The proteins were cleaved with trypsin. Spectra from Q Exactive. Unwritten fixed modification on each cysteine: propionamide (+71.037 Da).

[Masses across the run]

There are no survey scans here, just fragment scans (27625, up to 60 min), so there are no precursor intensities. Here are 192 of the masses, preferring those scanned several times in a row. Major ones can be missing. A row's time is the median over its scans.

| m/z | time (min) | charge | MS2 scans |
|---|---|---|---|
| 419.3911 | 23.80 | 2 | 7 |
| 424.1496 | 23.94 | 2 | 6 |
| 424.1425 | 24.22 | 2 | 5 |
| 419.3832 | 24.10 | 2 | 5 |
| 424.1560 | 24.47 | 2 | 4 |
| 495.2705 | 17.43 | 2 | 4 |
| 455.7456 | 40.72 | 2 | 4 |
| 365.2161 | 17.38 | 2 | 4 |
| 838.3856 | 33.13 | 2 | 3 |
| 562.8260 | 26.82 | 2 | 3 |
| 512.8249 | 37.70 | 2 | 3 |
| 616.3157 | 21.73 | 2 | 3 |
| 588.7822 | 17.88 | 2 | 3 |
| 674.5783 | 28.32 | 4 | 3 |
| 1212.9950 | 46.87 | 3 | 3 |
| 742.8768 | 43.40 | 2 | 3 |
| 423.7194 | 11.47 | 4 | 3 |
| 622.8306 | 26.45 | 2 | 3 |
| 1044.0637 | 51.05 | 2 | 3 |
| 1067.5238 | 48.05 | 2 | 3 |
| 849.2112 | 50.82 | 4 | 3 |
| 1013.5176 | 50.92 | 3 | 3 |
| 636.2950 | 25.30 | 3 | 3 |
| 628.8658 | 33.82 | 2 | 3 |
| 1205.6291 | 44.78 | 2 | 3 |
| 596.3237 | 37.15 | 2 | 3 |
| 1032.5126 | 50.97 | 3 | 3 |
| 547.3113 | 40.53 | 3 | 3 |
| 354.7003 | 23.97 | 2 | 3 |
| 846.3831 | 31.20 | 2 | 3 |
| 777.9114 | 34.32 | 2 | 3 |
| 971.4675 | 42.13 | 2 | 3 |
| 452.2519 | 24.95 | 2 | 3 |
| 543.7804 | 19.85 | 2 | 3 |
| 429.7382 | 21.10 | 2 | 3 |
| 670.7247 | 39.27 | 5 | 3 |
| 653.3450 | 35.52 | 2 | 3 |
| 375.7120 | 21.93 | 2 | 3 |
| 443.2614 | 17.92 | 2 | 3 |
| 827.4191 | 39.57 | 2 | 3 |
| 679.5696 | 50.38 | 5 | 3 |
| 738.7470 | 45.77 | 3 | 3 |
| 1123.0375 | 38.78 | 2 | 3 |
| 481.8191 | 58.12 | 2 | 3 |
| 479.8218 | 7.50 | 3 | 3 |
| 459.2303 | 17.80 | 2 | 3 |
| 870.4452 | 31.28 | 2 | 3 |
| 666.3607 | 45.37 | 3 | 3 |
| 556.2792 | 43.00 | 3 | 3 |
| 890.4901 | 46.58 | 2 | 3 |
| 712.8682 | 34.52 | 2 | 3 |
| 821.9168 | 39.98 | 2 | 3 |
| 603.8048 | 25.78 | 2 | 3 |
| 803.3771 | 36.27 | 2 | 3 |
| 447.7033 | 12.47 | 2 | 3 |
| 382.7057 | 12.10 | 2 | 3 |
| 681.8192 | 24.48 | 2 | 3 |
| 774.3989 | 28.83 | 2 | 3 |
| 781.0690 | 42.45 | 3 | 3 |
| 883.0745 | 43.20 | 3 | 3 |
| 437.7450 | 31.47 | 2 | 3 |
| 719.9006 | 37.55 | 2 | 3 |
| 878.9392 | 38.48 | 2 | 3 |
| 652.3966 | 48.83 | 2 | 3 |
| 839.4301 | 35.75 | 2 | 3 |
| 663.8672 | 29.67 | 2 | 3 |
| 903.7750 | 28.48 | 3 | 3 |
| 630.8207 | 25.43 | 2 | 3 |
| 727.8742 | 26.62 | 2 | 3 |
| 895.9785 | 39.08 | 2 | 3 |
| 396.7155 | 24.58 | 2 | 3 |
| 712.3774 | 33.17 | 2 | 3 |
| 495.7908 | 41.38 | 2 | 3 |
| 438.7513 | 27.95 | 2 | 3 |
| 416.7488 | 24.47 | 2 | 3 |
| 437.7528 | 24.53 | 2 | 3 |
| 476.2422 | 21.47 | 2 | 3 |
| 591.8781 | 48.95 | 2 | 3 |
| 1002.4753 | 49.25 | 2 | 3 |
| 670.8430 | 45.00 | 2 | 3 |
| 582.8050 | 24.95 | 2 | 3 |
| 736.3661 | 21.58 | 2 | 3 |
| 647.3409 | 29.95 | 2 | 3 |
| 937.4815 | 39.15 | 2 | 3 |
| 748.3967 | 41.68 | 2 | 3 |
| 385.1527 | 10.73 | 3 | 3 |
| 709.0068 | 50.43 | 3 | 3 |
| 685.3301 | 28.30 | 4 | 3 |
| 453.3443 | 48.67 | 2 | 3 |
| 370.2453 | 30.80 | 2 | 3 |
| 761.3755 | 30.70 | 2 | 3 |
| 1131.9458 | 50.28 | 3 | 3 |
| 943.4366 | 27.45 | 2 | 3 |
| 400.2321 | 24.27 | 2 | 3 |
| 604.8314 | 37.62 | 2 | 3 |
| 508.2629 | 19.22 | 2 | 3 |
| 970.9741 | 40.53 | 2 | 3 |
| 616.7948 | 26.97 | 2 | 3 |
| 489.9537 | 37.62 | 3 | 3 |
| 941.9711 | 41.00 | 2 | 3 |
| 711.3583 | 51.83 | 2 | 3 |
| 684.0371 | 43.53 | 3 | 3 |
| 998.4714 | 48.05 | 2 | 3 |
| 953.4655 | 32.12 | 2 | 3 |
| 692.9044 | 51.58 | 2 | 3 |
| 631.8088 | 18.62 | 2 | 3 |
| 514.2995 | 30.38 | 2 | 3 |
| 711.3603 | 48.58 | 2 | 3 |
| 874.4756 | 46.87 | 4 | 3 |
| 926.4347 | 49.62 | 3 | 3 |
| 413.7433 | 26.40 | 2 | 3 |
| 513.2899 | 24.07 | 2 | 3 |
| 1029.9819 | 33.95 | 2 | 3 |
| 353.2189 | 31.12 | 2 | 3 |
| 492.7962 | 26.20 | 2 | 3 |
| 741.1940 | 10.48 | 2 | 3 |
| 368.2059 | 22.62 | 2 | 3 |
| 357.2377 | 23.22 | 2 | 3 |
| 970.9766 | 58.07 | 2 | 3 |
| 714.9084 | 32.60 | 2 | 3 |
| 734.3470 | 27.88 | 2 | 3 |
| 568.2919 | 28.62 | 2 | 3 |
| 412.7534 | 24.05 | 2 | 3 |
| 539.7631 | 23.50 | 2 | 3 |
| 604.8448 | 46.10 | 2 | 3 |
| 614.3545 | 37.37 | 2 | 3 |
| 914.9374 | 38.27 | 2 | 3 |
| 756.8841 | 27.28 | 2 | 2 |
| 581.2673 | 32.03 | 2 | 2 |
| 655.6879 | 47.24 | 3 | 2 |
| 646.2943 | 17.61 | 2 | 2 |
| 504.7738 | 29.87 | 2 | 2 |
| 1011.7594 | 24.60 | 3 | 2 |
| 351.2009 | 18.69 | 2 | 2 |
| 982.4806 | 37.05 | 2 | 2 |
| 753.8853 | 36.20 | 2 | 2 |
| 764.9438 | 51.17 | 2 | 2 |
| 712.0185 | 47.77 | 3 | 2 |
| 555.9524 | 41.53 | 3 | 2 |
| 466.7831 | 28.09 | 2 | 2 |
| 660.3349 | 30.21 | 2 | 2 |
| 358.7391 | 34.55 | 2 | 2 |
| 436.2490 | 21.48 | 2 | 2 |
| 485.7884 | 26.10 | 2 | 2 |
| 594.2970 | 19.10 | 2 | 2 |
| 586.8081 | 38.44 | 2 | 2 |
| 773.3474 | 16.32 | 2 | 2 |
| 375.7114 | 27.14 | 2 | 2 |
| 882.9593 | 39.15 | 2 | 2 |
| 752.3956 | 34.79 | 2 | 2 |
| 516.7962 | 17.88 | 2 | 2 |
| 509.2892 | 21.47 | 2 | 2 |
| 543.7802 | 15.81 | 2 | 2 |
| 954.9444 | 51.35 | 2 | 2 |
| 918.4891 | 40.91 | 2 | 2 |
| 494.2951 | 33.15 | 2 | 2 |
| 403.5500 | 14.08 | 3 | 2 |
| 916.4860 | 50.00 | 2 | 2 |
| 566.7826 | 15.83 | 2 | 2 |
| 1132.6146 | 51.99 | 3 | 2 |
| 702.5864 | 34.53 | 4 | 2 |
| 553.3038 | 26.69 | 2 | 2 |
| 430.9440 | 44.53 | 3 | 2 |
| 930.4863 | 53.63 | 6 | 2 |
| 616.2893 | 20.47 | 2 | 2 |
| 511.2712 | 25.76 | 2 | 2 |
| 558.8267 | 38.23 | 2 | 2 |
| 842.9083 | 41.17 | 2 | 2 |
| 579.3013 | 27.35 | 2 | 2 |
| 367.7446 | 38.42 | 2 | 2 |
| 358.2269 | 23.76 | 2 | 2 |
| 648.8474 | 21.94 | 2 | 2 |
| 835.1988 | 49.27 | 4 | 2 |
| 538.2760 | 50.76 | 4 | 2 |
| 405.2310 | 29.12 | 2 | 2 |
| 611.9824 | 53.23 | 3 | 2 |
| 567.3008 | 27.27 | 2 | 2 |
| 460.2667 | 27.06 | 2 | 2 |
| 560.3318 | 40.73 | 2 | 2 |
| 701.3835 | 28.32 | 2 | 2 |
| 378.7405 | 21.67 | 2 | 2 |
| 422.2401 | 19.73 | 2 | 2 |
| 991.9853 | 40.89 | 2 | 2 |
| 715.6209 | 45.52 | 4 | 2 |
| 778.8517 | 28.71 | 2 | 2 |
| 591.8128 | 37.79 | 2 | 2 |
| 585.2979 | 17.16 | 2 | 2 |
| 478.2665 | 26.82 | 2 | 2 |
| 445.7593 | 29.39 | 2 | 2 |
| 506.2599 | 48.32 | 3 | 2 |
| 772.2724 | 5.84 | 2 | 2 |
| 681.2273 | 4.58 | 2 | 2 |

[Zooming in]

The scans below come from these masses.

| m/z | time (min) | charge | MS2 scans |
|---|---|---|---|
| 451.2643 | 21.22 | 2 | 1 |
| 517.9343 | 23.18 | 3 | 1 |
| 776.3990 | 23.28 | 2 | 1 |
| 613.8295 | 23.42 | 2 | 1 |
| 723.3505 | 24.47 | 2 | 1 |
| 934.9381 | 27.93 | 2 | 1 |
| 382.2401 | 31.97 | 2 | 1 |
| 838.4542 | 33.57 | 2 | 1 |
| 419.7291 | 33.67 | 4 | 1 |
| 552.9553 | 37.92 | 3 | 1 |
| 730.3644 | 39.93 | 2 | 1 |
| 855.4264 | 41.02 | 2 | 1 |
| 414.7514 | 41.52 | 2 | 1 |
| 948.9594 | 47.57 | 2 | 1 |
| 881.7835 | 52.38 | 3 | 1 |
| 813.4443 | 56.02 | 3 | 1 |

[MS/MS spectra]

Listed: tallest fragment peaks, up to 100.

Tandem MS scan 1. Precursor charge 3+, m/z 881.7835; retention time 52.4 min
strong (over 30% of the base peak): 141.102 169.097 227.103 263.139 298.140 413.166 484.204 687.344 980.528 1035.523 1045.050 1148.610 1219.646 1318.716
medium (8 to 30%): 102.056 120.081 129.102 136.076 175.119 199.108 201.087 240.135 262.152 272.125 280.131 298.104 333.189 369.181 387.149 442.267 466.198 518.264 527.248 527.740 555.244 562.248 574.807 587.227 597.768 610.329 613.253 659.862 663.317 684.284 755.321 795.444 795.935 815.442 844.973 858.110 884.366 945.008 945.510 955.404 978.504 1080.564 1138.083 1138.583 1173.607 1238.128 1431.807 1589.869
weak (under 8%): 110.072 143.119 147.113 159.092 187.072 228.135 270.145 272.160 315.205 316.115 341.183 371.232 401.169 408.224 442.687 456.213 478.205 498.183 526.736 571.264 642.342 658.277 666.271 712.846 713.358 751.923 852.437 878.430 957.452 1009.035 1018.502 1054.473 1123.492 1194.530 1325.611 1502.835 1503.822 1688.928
Peak identities: {"y1 +R": 175.119, "y2 +S": 262.152, "y3 +A": 333.189, "y6 +PQE": 687.344, "y7 +K": 815.442, "y7²⁺": 408.224, "y8 +Y": 978.504, "y9 +G": 1035.523, "y9²⁺": 518.264, "y10 +L": 1148.610, "y10²⁺": 574.807, "y11 +A": 1219.646, "y11²⁺": 610.329, "y12 +V": 1318.716, "y12²⁺": 659.862, "y13 +L": 1431.807, "y14 +A": 1502.835, "y14²⁺": 751.923, "y15 +S": 1589.869, "y15²⁺": 795.444, "y16 +V": 1688.928, "y16²⁺": 844.973, "y18²⁺ +EA": 945.008, "y19²⁺ +A": 980.528, "y20²⁺ +E": 1045.050, "y21²⁺ +A": 1080.564, "y22²⁺ +D": 1138.083, "y23²⁺ +A": 1173.607, "y24²⁺ +E": 1238.128, "b2 +AP": 169.097, "b3 +E": 298.140, "b4 +A": 369.181, "b5 +D": 484.204, "b6 +A": 555.244, "b7 +E": 684.284, "b8 +A": 755.321, "b9 +E": 884.366, "b10 +A": 955.404, "b11 +V": 1054.473, "b14 +SAL": 1325.611, "y9-NH3": 1018.502, "b3-H2O": 280.131, "b5-H2O": 466.198, "b7-H2O": 666.271, "b12-H2O": 1123.492, "b13-H2O": 1194.530, "a2": 141.102, "a3": 270.145, "a4": 341.183, "a5": 456.213, "a6": 527.248, "int. AD": 187.072, "int. PE-CO": 199.108, "int. EA": 201.087, "int. PE": 227.103, "int. AEA": 272.125, "int. SAL": 272.160, "int. EAD-H2O": 298.104, "int. EAD": 316.115, "int. VSAL": 371.232, "int. EADA": 387.149, "int. AEAE": 401.169, "int. PEAD": 413.166, "int. PEADAE": 613.253, "imm(E)": 102.056, "imm(Y)": 136.076, "y18²⁺ isotope": 945.510, "y22²⁺ isotope": 1138.583}
Match: APEADAEAEAVSALVALGYKPQEASR
Certainty: probable, 95%

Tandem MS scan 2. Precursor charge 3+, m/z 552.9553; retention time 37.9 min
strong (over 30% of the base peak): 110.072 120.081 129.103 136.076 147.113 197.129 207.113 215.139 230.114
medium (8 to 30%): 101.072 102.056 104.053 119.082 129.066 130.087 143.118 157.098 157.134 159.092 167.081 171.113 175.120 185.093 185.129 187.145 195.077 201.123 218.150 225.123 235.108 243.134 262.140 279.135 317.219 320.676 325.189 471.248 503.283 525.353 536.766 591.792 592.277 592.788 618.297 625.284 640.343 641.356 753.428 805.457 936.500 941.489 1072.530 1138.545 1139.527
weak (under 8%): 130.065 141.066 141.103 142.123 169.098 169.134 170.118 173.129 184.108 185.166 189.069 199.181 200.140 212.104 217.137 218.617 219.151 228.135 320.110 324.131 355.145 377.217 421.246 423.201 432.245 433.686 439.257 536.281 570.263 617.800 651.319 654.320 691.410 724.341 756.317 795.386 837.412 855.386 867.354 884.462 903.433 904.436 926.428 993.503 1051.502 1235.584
Peak identities: {"y1 +K": 147.113, "y2 +A": 218.150, "y3 +V": 317.219, "y4 +D": 432.245, "y5 +A": 503.283, "y6 +H": 640.343, "y6²⁺": 320.676, "y7 +L": 753.428, "y7²⁺": 377.217, "y8 +M": 884.462, "y9 +G": 941.489, "y9²⁺": 471.248, "y10 +M": 1072.530, "y10²⁺": 536.766, "y12²⁺ +TQ": 651.319, "b2 +EL": 243.134, "b8": 904.436, "y1-H2O": 129.103, "y1-NH3": 130.087, "y2-H2O": 200.140, "y2-NH3": 201.123, "y11-H2O²⁺": 591.792, "b2-H2O": 225.123, "b4-H2O": 439.257, "a1": 102.056, "a2": 215.139, "int. MGM": 320.110, "int. HAD": 324.131, "int. HADV": 423.201, "imm(Q)": 101.072, "imm(M)": 104.053, "imm(H)": 110.072}
Match: ELLTQMGMLHADVAK
Certainty: confident, 99%

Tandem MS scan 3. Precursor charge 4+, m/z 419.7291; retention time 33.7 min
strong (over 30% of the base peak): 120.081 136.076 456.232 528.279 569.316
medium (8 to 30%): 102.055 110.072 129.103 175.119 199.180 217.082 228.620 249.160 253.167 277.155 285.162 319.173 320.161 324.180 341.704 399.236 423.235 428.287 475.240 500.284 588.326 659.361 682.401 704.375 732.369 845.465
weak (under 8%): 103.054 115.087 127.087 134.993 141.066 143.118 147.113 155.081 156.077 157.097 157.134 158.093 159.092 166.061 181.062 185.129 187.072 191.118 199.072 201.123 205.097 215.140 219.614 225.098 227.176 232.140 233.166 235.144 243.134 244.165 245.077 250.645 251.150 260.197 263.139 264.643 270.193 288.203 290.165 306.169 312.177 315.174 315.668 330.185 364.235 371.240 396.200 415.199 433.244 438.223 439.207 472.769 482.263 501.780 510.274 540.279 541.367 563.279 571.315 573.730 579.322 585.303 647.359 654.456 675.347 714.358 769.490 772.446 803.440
Peak identities: {"y1 +R": 175.119, "y2 +G": 232.140, "y3 +S": 319.173, "y4 +H": 456.232, "y4²⁺": 228.620, "y5 +I": 569.316, "y5²⁺": 285.162, "y6 +L": 682.401, "y6²⁺": 341.704, "y7 +Y": 845.465, "y7²⁺": 423.235, "y8²⁺ +V": 472.769, "b2 +LR": 270.193, "b3 +E": 399.236, "b4 +E": 528.279, "b4²⁺": 264.643, "b5 +F": 675.347, "b6 +G": 732.369, "b12³⁺": 482.263, "y1-NH3": 158.093, "y4-H2O": 438.223, "y4-NH3": 439.207, "y4-H2O²⁺": 219.614, "b2-NH3": 253.167, "b2-NH3²⁺": 127.087, "b3-H2O²⁺": 191.118, "b6-H2O": 714.358, "a3": 371.240, "a4": 500.284, "a6": 704.375, "int. GV-CO": 129.103, "int. GV": 157.097, "int. LI-CO": 199.180, "int. FG": 205.097, "int. HS": 225.098, "int. LI": 227.176, "int. VY-CO": 235.144, "int. YL-CO": 249.160, "int. IH": 251.150, "int. VY": 263.139, "int. YL": 277.155, "int. GVY": 320.161, "int. LIH": 364.235, "int. GVYL": 433.244, "imm(E)": 102.055, "imm(H)": 110.072, "imm(F)": 120.081, "imm(Y)": 136.076}
Match: LREEFGVYLIHSGR
Certainty: confident, 99%

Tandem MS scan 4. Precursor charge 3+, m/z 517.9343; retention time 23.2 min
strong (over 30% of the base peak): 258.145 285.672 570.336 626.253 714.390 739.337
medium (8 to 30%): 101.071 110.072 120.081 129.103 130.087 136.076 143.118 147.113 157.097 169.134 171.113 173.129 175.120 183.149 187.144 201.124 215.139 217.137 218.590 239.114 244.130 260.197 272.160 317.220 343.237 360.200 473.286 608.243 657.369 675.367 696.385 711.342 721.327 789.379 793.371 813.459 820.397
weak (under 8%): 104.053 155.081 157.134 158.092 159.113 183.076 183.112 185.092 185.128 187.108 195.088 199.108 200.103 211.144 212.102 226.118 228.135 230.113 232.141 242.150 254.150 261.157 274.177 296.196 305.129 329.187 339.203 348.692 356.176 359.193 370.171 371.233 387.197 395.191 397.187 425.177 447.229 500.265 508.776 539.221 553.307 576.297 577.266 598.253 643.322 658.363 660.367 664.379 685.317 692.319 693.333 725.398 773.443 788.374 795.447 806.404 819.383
Peak identities: {"y1 +R": 175.120, "y2 +G": 232.141, "y3 +Q": 360.200, "y4 +L": 473.286, "y5 +P": 570.336, "y5²⁺": 285.672, "y6 +S": 657.369, "y6²⁺": 329.187, "y7 +G": 714.390, "y8 +V": 813.459, "b2 +TH": 239.114, "b4 +GE": 425.177, "b6 +GG": 539.221, "b7 +S": 626.253, "b8 +L": 739.337, "b8²⁺": 370.171, "y1-NH3": 158.092, "y5-NH3": 553.307, "y7-H2O": 696.385, "y7-H2O²⁺": 348.692, "y8-H2O": 795.447, "b7-H2O": 608.243, "b8-H2O": 721.327, "b9-H2O": 820.397, "a8": 711.342, "int. VG-CO": 129.103, "int. VG": 157.097, "int. SL-CO": 173.129, "int. SL-H2O": 183.112, "int. PL-CO": 183.149, "int. SP": 185.092, "int. HG": 195.088, "int. SL": 201.124, "int. PL": 211.144, "int. VGS-H2O": 226.118, "int. LQ": 242.150, "int. VGS": 244.130, "int. GSL": 258.145, "int. PLQ": 339.203, "imm(Q)": 101.071, "imm(H)": 110.072}
Match: THGEGGSLVGSPLQGR
Certainty: confident, 99%

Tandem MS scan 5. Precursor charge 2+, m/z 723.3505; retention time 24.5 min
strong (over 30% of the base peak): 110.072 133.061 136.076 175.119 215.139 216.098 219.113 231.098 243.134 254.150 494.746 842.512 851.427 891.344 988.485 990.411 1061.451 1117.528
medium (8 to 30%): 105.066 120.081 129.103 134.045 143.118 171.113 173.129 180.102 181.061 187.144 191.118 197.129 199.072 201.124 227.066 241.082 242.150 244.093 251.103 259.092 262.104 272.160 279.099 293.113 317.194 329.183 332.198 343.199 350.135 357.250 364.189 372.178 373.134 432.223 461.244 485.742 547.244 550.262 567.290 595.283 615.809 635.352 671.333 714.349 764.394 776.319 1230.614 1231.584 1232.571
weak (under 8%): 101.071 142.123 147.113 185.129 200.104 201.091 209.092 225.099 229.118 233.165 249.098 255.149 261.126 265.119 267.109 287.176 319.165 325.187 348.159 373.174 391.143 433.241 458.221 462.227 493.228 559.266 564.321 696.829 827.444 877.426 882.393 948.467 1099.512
Peak identities: {"y1 +R": 175.119, "y3 +AA": 317.194, "y4 +D": 432.223, "y5 +D": 547.244, "y7 +ND": 776.319, "y8 +D": 891.344, "y9 +V": 990.411, "y10 +A": 1061.451, "b2 +LT": 215.139, "b3 +G": 272.160, "b2-H2O": 197.129, "b3-H2O": 254.150, "a2": 187.144, "prec-H2O²⁺": 714.349, "int. GIA": 242.150, "int. TGIA": 343.199, "int. DDAA": 373.134}
Match: LTGIAVDNDDDAAR
Certainty: confident, 99%

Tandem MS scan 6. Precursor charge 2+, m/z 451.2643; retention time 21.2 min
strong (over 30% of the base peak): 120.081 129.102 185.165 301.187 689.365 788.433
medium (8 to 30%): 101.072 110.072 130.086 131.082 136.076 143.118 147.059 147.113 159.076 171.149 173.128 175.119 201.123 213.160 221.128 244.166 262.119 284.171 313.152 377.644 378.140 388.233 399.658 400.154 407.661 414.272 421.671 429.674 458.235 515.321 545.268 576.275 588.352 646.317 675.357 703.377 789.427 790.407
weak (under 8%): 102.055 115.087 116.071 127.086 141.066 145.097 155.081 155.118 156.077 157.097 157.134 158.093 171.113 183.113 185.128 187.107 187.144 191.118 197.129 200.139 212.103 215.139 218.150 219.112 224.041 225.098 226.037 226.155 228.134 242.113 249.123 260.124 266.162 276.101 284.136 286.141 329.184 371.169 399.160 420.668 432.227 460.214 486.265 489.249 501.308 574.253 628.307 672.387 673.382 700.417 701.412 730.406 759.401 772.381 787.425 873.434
Peak identities: {"y1 +K": 147.113, "y2 +P": 244.166, "y3 +G": 301.187, "y4 +I": 414.272, "y5 +T": 515.321, "y6 +C": 689.365, "y7 +V": 788.433, "b2 +IV": 213.160, "y1-H2O": 129.102, "y1-NH3": 130.086, "y2-H2O": 226.155, "a2": 185.165}
Match: IVCTIGPK
Certainty: confident, 99%
Looks chimeric with: TGTAFNITSSSHK [z=3] - b2 159.076, b3 260.124, y2 284.171, y4 458.235, y5 545.268, y6 646.317, y7 759.401

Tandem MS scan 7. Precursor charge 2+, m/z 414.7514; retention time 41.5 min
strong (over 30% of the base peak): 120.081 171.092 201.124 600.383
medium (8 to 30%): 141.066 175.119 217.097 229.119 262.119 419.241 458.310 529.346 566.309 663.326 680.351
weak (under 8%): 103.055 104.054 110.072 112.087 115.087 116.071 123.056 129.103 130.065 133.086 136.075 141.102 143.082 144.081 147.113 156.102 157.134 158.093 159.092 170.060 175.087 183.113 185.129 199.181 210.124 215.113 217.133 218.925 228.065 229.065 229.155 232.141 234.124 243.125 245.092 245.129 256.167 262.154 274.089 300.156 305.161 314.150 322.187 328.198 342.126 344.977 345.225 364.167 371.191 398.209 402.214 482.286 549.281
Peak identities: {"y1 +R": 175.119, "y2 +G": 232.141, "y3 +I": 345.225, "y4 +L": 458.310, "y5 +A": 529.346, "y6 +A": 600.383, "b2 +DL": 229.119, "b3 +A": 300.156, "b4 +A": 371.191, "y1-NH3": 158.093, "y2-NH3": 215.113, "y3-NH3": 328.198, "a2": 201.124, "int. LAA": 256.167, "imm(R-NH3)": 112.087}
Match: DLAALIGR
Certainty: confident, 99%

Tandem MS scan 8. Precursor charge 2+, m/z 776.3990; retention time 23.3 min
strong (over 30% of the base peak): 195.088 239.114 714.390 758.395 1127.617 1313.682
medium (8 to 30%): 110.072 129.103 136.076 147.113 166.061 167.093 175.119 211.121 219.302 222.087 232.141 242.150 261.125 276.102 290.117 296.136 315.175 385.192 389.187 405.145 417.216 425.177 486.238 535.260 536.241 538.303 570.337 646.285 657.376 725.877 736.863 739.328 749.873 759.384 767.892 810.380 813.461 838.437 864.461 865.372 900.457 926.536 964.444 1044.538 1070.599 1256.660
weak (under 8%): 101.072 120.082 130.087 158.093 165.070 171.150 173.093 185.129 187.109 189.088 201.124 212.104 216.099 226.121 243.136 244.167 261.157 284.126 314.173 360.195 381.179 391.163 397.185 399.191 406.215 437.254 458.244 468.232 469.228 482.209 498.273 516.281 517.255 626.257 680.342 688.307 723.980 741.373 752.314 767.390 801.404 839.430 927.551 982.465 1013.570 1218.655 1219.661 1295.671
Same neutral mass as scan 4, in a different charge state and at about the same time. The peaks in common include scan 4's b8, y1, y2, y3, y5, y6, y7 and y8.
Peak identities: {"y1 +R": 175.119, "y2 +G": 232.141, "y3 +Q": 360.195, "y5 +PL": 570.337, "y6 +S": 657.376, "y7 +G": 714.390, "y8 +V": 813.461, "y9 +L": 926.536, "y10 +S": 1013.570, "y11 +G": 1070.599, "y12 +G": 1127.617, "y13 +E": 1256.660, "y14 +G": 1313.682, "y15²⁺ +H": 725.877, "b2 +TH": 239.114, "b3 +G": 296.136, "b4 +E": 425.177, "b5 +G": 482.209, "b7 +GS": 626.257, "b8 +L": 739.328, "b11 +VGS": 982.465, "y1-NH3": 158.093, "y14-H2O": 1295.671, "b11-H2O": 964.444, "b15-H2O²⁺": 680.342, "a2": 211.121, "a4": 397.185, "prec-H2O²⁺": 767.390, "prec-NH3²⁺": 767.892, "int. HG-CO": 167.093, "int. HG": 195.088, "int. SL": 201.124, "int. LQ": 242.150, "imm(Q)": 101.072, "imm(H)": 110.072}
Match: THGEGGSLVGSPLQGR
Certainty: confident, 99%

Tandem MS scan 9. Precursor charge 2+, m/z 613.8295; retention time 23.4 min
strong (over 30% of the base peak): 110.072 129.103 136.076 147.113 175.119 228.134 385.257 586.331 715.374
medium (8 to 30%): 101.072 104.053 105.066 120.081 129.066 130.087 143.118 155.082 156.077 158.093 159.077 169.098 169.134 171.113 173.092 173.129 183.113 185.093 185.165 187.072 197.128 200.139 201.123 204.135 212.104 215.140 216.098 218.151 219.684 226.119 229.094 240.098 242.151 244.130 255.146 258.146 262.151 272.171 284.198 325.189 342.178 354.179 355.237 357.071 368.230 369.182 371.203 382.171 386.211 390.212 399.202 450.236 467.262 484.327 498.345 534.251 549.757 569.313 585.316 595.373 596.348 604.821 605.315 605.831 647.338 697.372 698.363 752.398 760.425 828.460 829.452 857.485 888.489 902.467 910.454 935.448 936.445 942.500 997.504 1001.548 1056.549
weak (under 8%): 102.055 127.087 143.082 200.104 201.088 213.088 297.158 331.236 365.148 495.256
Peak identities: {"y1 +R": 175.119, "y2 +S": 262.151, "y3 +Q": 390.212, "y5 +PV": 586.331, "y6 +E": 715.374, "y7 +I": 828.460, "y8 +N": 942.500, "y9 +N": 1056.549, "y10²⁺ +L": 585.316, "b2 +GL": 171.113, "b4 +NN": 399.202, "y1-NH3": 158.093, "b4-NH3": 382.171, "b5-NH3": 495.256, "a2": 143.118, "a4": 371.203, "prec-H2O²⁺": 604.821, "prec-NH3²⁺": 605.315, "int. PVQ": 325.189, "int. LNN": 342.178, "imm(Q)": 101.072, "imm(E)": 102.055}
Match: GLNNIEPVQSR
Certainty: confident, 99%

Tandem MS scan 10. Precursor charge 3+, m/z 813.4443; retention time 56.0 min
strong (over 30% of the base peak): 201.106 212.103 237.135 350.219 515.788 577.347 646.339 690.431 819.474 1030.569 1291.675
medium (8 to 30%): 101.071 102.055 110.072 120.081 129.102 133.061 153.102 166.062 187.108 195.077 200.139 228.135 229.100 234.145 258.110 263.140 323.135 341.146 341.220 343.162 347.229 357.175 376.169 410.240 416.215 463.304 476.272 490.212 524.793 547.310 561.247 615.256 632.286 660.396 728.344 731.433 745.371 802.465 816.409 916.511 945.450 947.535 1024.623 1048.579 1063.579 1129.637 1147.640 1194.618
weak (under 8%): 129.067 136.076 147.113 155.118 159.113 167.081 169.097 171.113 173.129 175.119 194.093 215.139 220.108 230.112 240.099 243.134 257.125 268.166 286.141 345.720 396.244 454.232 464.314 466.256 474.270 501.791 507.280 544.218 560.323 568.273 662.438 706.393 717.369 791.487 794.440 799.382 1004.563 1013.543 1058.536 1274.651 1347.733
Peak identities: {"y1 +K": 147.113, "y2 +S": 234.145, "y3 +L": 347.229, "y4 +E": 476.272, "y5 +A": 547.310, "y6 +L": 660.396, "y7 +A": 731.433, "y8 +A": 802.465, "y9 +N": 916.511, "y10 +F": 1063.579, "y11 +M": 1194.618, "y12 +P": 1291.675, "y12²⁺": 646.339, "b2 +VH": 237.135, "b3 +I": 350.219, "b4 +I": 463.304, "b5 +N": 577.347, "b6 +L": 690.431, "b6²⁺": 345.720, "b7 +E": 819.474, "b7²⁺": 410.240, "b8 +Q": 947.535, "b8²⁺": 474.270, "b9 +T": 1048.579, "b9²⁺": 524.793, "b10 +V": 1147.640, "y1-H2O": 129.102, "y12-NH3": 1274.651, "b5-NH3": 560.323, "b9-H2O": 1030.569, "b9-H2O²⁺": 515.788, "b10-H2O": 1129.637, "a6": 662.438, "int. IN-CO": 200.139, "int. PM-CO": 201.106, "int. QT-H2O": 212.103, "int. LE-CO": 215.139, "int. IN": 228.135, "int. PM": 229.100, "int. QT": 230.112, "int. EQ-H2O": 240.099, "int. LE": 243.134, "int. NAA": 257.125, "int. EQ": 258.110, "int. IIN": 341.220, "int. NLE": 357.175, "int. PMF": 376.169, "int. PMFN": 490.212, "int. PMFNA": 561.247, "int. PMFNAA": 632.286, "imm(Q)": 101.071, "imm(E)": 102.055, "imm(H)": 110.072, "imm(F)": 120.081}
Match: VHIINLEQTVPMFNAALAELSK
Certainty: confident, 99%

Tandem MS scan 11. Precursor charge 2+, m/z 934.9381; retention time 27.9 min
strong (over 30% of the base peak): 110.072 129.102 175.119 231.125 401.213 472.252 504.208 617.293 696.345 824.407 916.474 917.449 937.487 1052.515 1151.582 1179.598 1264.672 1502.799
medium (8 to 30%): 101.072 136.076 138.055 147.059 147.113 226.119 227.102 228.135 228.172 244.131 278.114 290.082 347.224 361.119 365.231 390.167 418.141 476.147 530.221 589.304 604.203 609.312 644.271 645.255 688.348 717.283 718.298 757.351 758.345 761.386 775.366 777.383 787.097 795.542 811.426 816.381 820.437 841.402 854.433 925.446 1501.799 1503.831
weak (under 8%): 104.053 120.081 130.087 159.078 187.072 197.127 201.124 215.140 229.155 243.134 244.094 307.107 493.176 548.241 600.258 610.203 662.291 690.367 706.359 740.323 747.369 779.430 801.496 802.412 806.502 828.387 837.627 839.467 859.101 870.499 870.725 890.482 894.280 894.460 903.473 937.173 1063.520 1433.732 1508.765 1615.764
Peak identities: {"y1 +R": 175.119, "y3 +PE": 401.213, "y4 +A": 472.252, "y5 +H": 609.312, "y6 +S": 696.345, "y7 +Q": 824.407, "y8 +L": 937.487, "y9 +D": 1052.515, "y10 +V": 1151.582, "y11 +L": 1264.672, "y14²⁺ +CDQ": 841.402, "b2 +AD": 187.072, "b3 +C": 361.119, "b4 +D": 476.147, "b5 +Q": 604.203, "b6 +L": 717.283, "y12-NH3²⁺": 688.348, "a2": 159.078, "int. CDQ": 418.141, "imm(Q)": 101.072, "imm(H)": 110.072}
Match: ADCDQLVDLQSHAPER as its M+1 isotope
Certainty: confident, 99%

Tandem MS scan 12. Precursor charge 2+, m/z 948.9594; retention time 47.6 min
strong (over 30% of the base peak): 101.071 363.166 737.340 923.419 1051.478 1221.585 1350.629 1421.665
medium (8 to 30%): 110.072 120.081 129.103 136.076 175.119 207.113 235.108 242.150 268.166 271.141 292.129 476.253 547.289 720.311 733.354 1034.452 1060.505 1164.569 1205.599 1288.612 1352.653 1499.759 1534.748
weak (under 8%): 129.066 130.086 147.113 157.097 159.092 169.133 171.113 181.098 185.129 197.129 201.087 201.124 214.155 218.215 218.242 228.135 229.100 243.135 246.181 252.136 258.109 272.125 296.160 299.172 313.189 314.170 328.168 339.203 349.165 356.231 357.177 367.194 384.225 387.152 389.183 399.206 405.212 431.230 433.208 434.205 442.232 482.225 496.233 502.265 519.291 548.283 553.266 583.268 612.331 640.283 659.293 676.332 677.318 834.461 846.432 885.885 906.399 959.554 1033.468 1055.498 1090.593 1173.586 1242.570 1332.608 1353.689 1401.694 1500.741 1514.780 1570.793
Peak identities: {"y1 +R": 175.119, "y2 +C": 349.165, "y3 +F": 496.233, "y4 +S": 583.268, "y5 +G": 640.283, "y6 +P": 737.340, "y7 +W": 923.419, "y8 +Q": 1051.478, "y9 +I": 1164.569, "y10 +G": 1221.585, "y11 +E": 1350.629, "y12 +A": 1421.665, "y13 +L": 1534.748, "b2 +AY": 235.108, "b3 +Q": 363.166, "b4 +L": 476.253, "b5 +A": 547.289, "b6 +E": 676.332, "b7 +G": 733.354, "b8 +I": 846.432, "y6-NH3": 720.311, "y7-NH3": 906.399, "y8-H2O": 1033.468, "y8-NH3": 1034.452, "y11-H2O": 1332.608, "a2": 207.113, "a5": 519.291, "int. GI": 171.113, "int. LA": 185.129, "int. AE": 201.087, "int. QL-CO": 214.155, "int. QL": 242.150, "int. AEG": 258.109, "int. YQ": 292.129, "int. LAE-H2O": 296.160, "int. GIQ": 299.172, "int. QLA": 313.189, "int. LAE": 314.170, "int. PGSF": 389.183, "int. YQL": 405.212, "int. QLAE": 442.232, "imm(Q)": 101.071, "imm(F)": 120.081, "imm(Y)": 136.076, "imm(W)": 159.092}
Match: AYQLAEGIQWPGSFCR
Certainty: confident, 99%

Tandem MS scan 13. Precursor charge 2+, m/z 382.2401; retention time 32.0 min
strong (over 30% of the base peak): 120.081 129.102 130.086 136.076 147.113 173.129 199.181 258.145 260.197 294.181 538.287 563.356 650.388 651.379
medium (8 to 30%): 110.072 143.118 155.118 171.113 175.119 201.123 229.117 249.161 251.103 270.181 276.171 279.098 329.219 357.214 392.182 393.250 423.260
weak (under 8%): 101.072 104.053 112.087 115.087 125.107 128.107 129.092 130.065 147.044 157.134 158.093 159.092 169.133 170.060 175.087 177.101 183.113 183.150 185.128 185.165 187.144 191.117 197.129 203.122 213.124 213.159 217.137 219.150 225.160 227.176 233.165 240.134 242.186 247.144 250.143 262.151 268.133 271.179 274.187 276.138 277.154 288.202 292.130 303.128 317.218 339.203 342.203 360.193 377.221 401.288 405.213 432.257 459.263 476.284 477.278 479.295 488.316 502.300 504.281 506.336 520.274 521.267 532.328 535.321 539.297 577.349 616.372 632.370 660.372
Peak identities: {"y1 +K": 147.113, "y2 +F": 294.181, "y3 +V": 393.250, "y4 +L": 506.336, "y5 +G": 563.356, "y6 +S": 650.388, "b2 +LS": 201.123, "b3 +G": 258.145, "y1-H2O": 129.102, "y1-NH3": 130.086, "y2-H2O": 276.171, "y2-NH3": 277.154, "b2-H2O": 183.113, "b3-H2O": 240.134, "a2": 173.129, "int. GL-CO": 143.118, "int. GL": 171.113, "int. LV-CO": 185.165, "int. LV": 213.159, "int. VF-CO": 219.150, "int. VF": 247.144, "int. GLV": 270.181, "int. SGLV": 357.214, "imm(F)": 120.081}
Match: LSGLVFK
Certainty: confident, 99%

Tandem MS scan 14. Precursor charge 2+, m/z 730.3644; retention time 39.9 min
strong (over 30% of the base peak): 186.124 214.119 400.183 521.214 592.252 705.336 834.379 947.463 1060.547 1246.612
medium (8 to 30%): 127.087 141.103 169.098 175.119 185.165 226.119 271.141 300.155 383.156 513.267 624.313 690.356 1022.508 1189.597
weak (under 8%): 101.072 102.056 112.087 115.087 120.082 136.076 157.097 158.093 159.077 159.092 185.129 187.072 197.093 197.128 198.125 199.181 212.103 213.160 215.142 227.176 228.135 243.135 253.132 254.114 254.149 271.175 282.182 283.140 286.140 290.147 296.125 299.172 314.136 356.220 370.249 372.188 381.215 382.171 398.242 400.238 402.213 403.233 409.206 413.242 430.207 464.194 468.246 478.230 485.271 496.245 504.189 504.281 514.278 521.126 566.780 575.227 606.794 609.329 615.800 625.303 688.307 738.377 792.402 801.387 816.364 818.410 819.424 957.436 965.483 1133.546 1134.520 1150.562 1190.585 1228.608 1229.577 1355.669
Peak identities: {"y1 +R": 175.119, "y2 +D": 290.147, "y3 +C": 464.194, "y4 +G": 521.214, "y5 +A": 592.252, "y6 +L": 705.336, "y7 +E": 834.379, "y8 +I": 947.463, "y9 +I": 1060.547, "y10 +E": 1189.597, "y11 +G": 1246.612, "b2 +NV": 214.119, "b3 +G": 271.141, "b4 +E": 400.183, "b5 +I": 513.267, "y1-NH3": 158.093, "y4-NH3": 504.189, "y5-NH3": 575.227, "y6-NH3": 688.307, "y7-H2O": 816.364, "y11-H2O": 1228.608, "y11-NH3": 1229.577, "b2-NH3": 197.093, "b3-H2O": 253.132, "b3-NH3": 254.114, "b4-H2O": 382.171, "b4-NH3": 383.156, "b5-NH3": 496.245, "b6-NH3": 609.329, "a2": 186.124, "a4": 372.188, "a5": 485.271, "int. VG": 157.097, "int. GE-CO": 159.077, "int. LA": 185.129, "int. GE": 187.072, "int. II-CO": 199.181, "int. II": 227.176, "int. EI": 243.135, "int. VGE": 286.140, "int. GEI": 300.155, "int. EII": 356.220, "int. GEII": 413.242, "imm(E)": 102.056, "imm(R-NH3)": 112.087}
Match: NVGEIIELAGCDR
Certainty: confident, 99%
Looks chimeric with: IVPQGFQWTVER [z=2] - b2 213.160, y3 403.233, y4 504.281, y5 690.356, y7 965.483, y8 1022.508, y9 1150.562

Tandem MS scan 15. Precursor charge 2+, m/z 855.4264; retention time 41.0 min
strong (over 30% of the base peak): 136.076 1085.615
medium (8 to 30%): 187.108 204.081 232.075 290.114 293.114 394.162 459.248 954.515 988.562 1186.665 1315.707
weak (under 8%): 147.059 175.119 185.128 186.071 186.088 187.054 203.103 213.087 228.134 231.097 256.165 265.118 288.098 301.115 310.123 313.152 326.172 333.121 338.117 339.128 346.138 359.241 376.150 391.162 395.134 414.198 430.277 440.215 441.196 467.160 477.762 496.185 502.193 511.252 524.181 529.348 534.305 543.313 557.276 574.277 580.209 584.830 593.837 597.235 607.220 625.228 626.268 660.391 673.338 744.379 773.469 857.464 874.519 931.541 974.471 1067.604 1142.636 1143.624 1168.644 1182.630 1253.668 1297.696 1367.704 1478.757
Peak identities: {"y1 +R": 175.119, "y3 +AL": 359.241, "y4 +A": 430.277, "y5 +V": 529.348, "y6 +M": 660.391, "y7 +I": 773.469, "y8 +T": 874.519, "y9 +G": 931.541, "y10 +G": 988.562, "y11 +P": 1085.615, "y11²⁺": 543.313, "y12 +T": 1186.665, "y12²⁺": 593.837, "y13 +E": 1315.707, "y14 +Y": 1478.757, "b2 +GC": 232.075, "b4 +YE": 524.181, "b5 +T": 625.228, "y11-H2O": 1067.604, "y11-H2O²⁺": 534.305, "y12-H2O": 1168.644, "y12-H2O²⁺": 584.830, "y13-H2O": 1297.696, "b5-H2O": 607.220, "a2": 204.081, "a4": 496.185, "a5": 597.235, "int. AL": 185.128, "int. ET-CO": 203.103, "int. ET-H2O": 213.087, "int. ET": 231.097, "int. AAL": 256.165, "int. YE-CO": 265.118, "int. YE": 293.114, "int. CY-CO": 310.123, "int. TPGG": 313.152, "int. CY": 338.117, "int. YET-H2O": 376.150, "int. YET": 394.162, "int. CYE": 467.160, "int. PGGTIM": 557.276, "imm(Y)": 136.076}
Match: GCYETPGGTIMVAALR
Certainty: confident, 99%

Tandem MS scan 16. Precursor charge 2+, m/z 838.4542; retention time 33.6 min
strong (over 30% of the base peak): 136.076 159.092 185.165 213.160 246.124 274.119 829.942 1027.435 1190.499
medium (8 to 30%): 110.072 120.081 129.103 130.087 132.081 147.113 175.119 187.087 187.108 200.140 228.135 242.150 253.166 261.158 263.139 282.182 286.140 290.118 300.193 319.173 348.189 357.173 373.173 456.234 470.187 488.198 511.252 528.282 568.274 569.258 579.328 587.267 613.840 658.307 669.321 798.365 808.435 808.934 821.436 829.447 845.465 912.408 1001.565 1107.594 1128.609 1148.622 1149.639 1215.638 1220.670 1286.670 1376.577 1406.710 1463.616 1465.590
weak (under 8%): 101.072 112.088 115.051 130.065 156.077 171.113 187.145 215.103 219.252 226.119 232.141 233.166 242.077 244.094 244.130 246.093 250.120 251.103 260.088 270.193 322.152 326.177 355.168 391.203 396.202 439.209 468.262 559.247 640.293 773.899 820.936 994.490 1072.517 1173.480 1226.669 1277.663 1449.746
Same neutral mass as scan 3, at another charge and at about the same time. Recurring here: scan 3's b2, b4, y1, y2, y3, y4 and y7.
Peak identities: {"y1 +R": 175.119, "y2 +G": 232.141, "y3 +S": 319.173, "y4 +H": 456.234, "y7 +YLI": 845.465, "y9 +GV": 1001.565, "y10 +F": 1148.622, "y11 +E": 1277.663, "y12 +E": 1406.710, "b2 +LR": 270.193, "b4 +EE": 528.282, "b9": 1107.594, "b10 +I": 1220.670, "y4-NH3": 439.209, "b2-NH3": 253.166, "b4-NH3": 511.252, "prec-H2O²⁺": 829.447, "prec-NH3²⁺": 829.942, "imm(H)": 110.072, "imm(R-NH3)": 112.088, "imm(F)": 120.081, "imm(Y)": 136.076}
Match: LREEFGVYLIHSGR
Certainty: confident, 99%
Looks chimeric with: LVSWYDNETGYSNK [z=2] - y1 147.113, b2 213.160, y2 261.158, b3 300.193, y3 348.189, y5 568.274, y6 669.321, y7 798.365, y8 912.408, y9 1027.435, y10 1190.499, y11 1376.577, y12 1463.616

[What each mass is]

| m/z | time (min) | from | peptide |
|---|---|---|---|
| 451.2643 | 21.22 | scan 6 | IVCTIGPK |
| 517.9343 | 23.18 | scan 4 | THGEGGSLVGSPLQGR |
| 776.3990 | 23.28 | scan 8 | THGEGGSLVGSPLQGR |
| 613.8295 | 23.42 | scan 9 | GLNNIEPVQSR |
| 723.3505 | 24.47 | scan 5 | LTGIAVDNDDDAAR |
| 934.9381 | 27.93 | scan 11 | ADCDQLVDLQSHAPER as its M+1 isotope |
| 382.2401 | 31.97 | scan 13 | LSGLVFK |
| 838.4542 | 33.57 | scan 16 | LREEFGVYLIHSGR |
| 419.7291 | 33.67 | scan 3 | LREEFGVYLIHSGR |
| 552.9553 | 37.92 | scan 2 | ELLTQMGMLHADVAK |
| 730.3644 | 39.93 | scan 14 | NVGEIIELAGCDR |
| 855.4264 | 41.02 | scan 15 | GCYETPGGTIMVAALR |
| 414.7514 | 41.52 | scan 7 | DLAALIGR |
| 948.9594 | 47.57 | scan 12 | AYQLAEGIQWPGSFCR |
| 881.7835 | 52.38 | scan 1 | APEADAEAEAVSALVALGYKPQEASR |
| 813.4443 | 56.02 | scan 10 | VHIINLEQTVPMFNAALAELSK |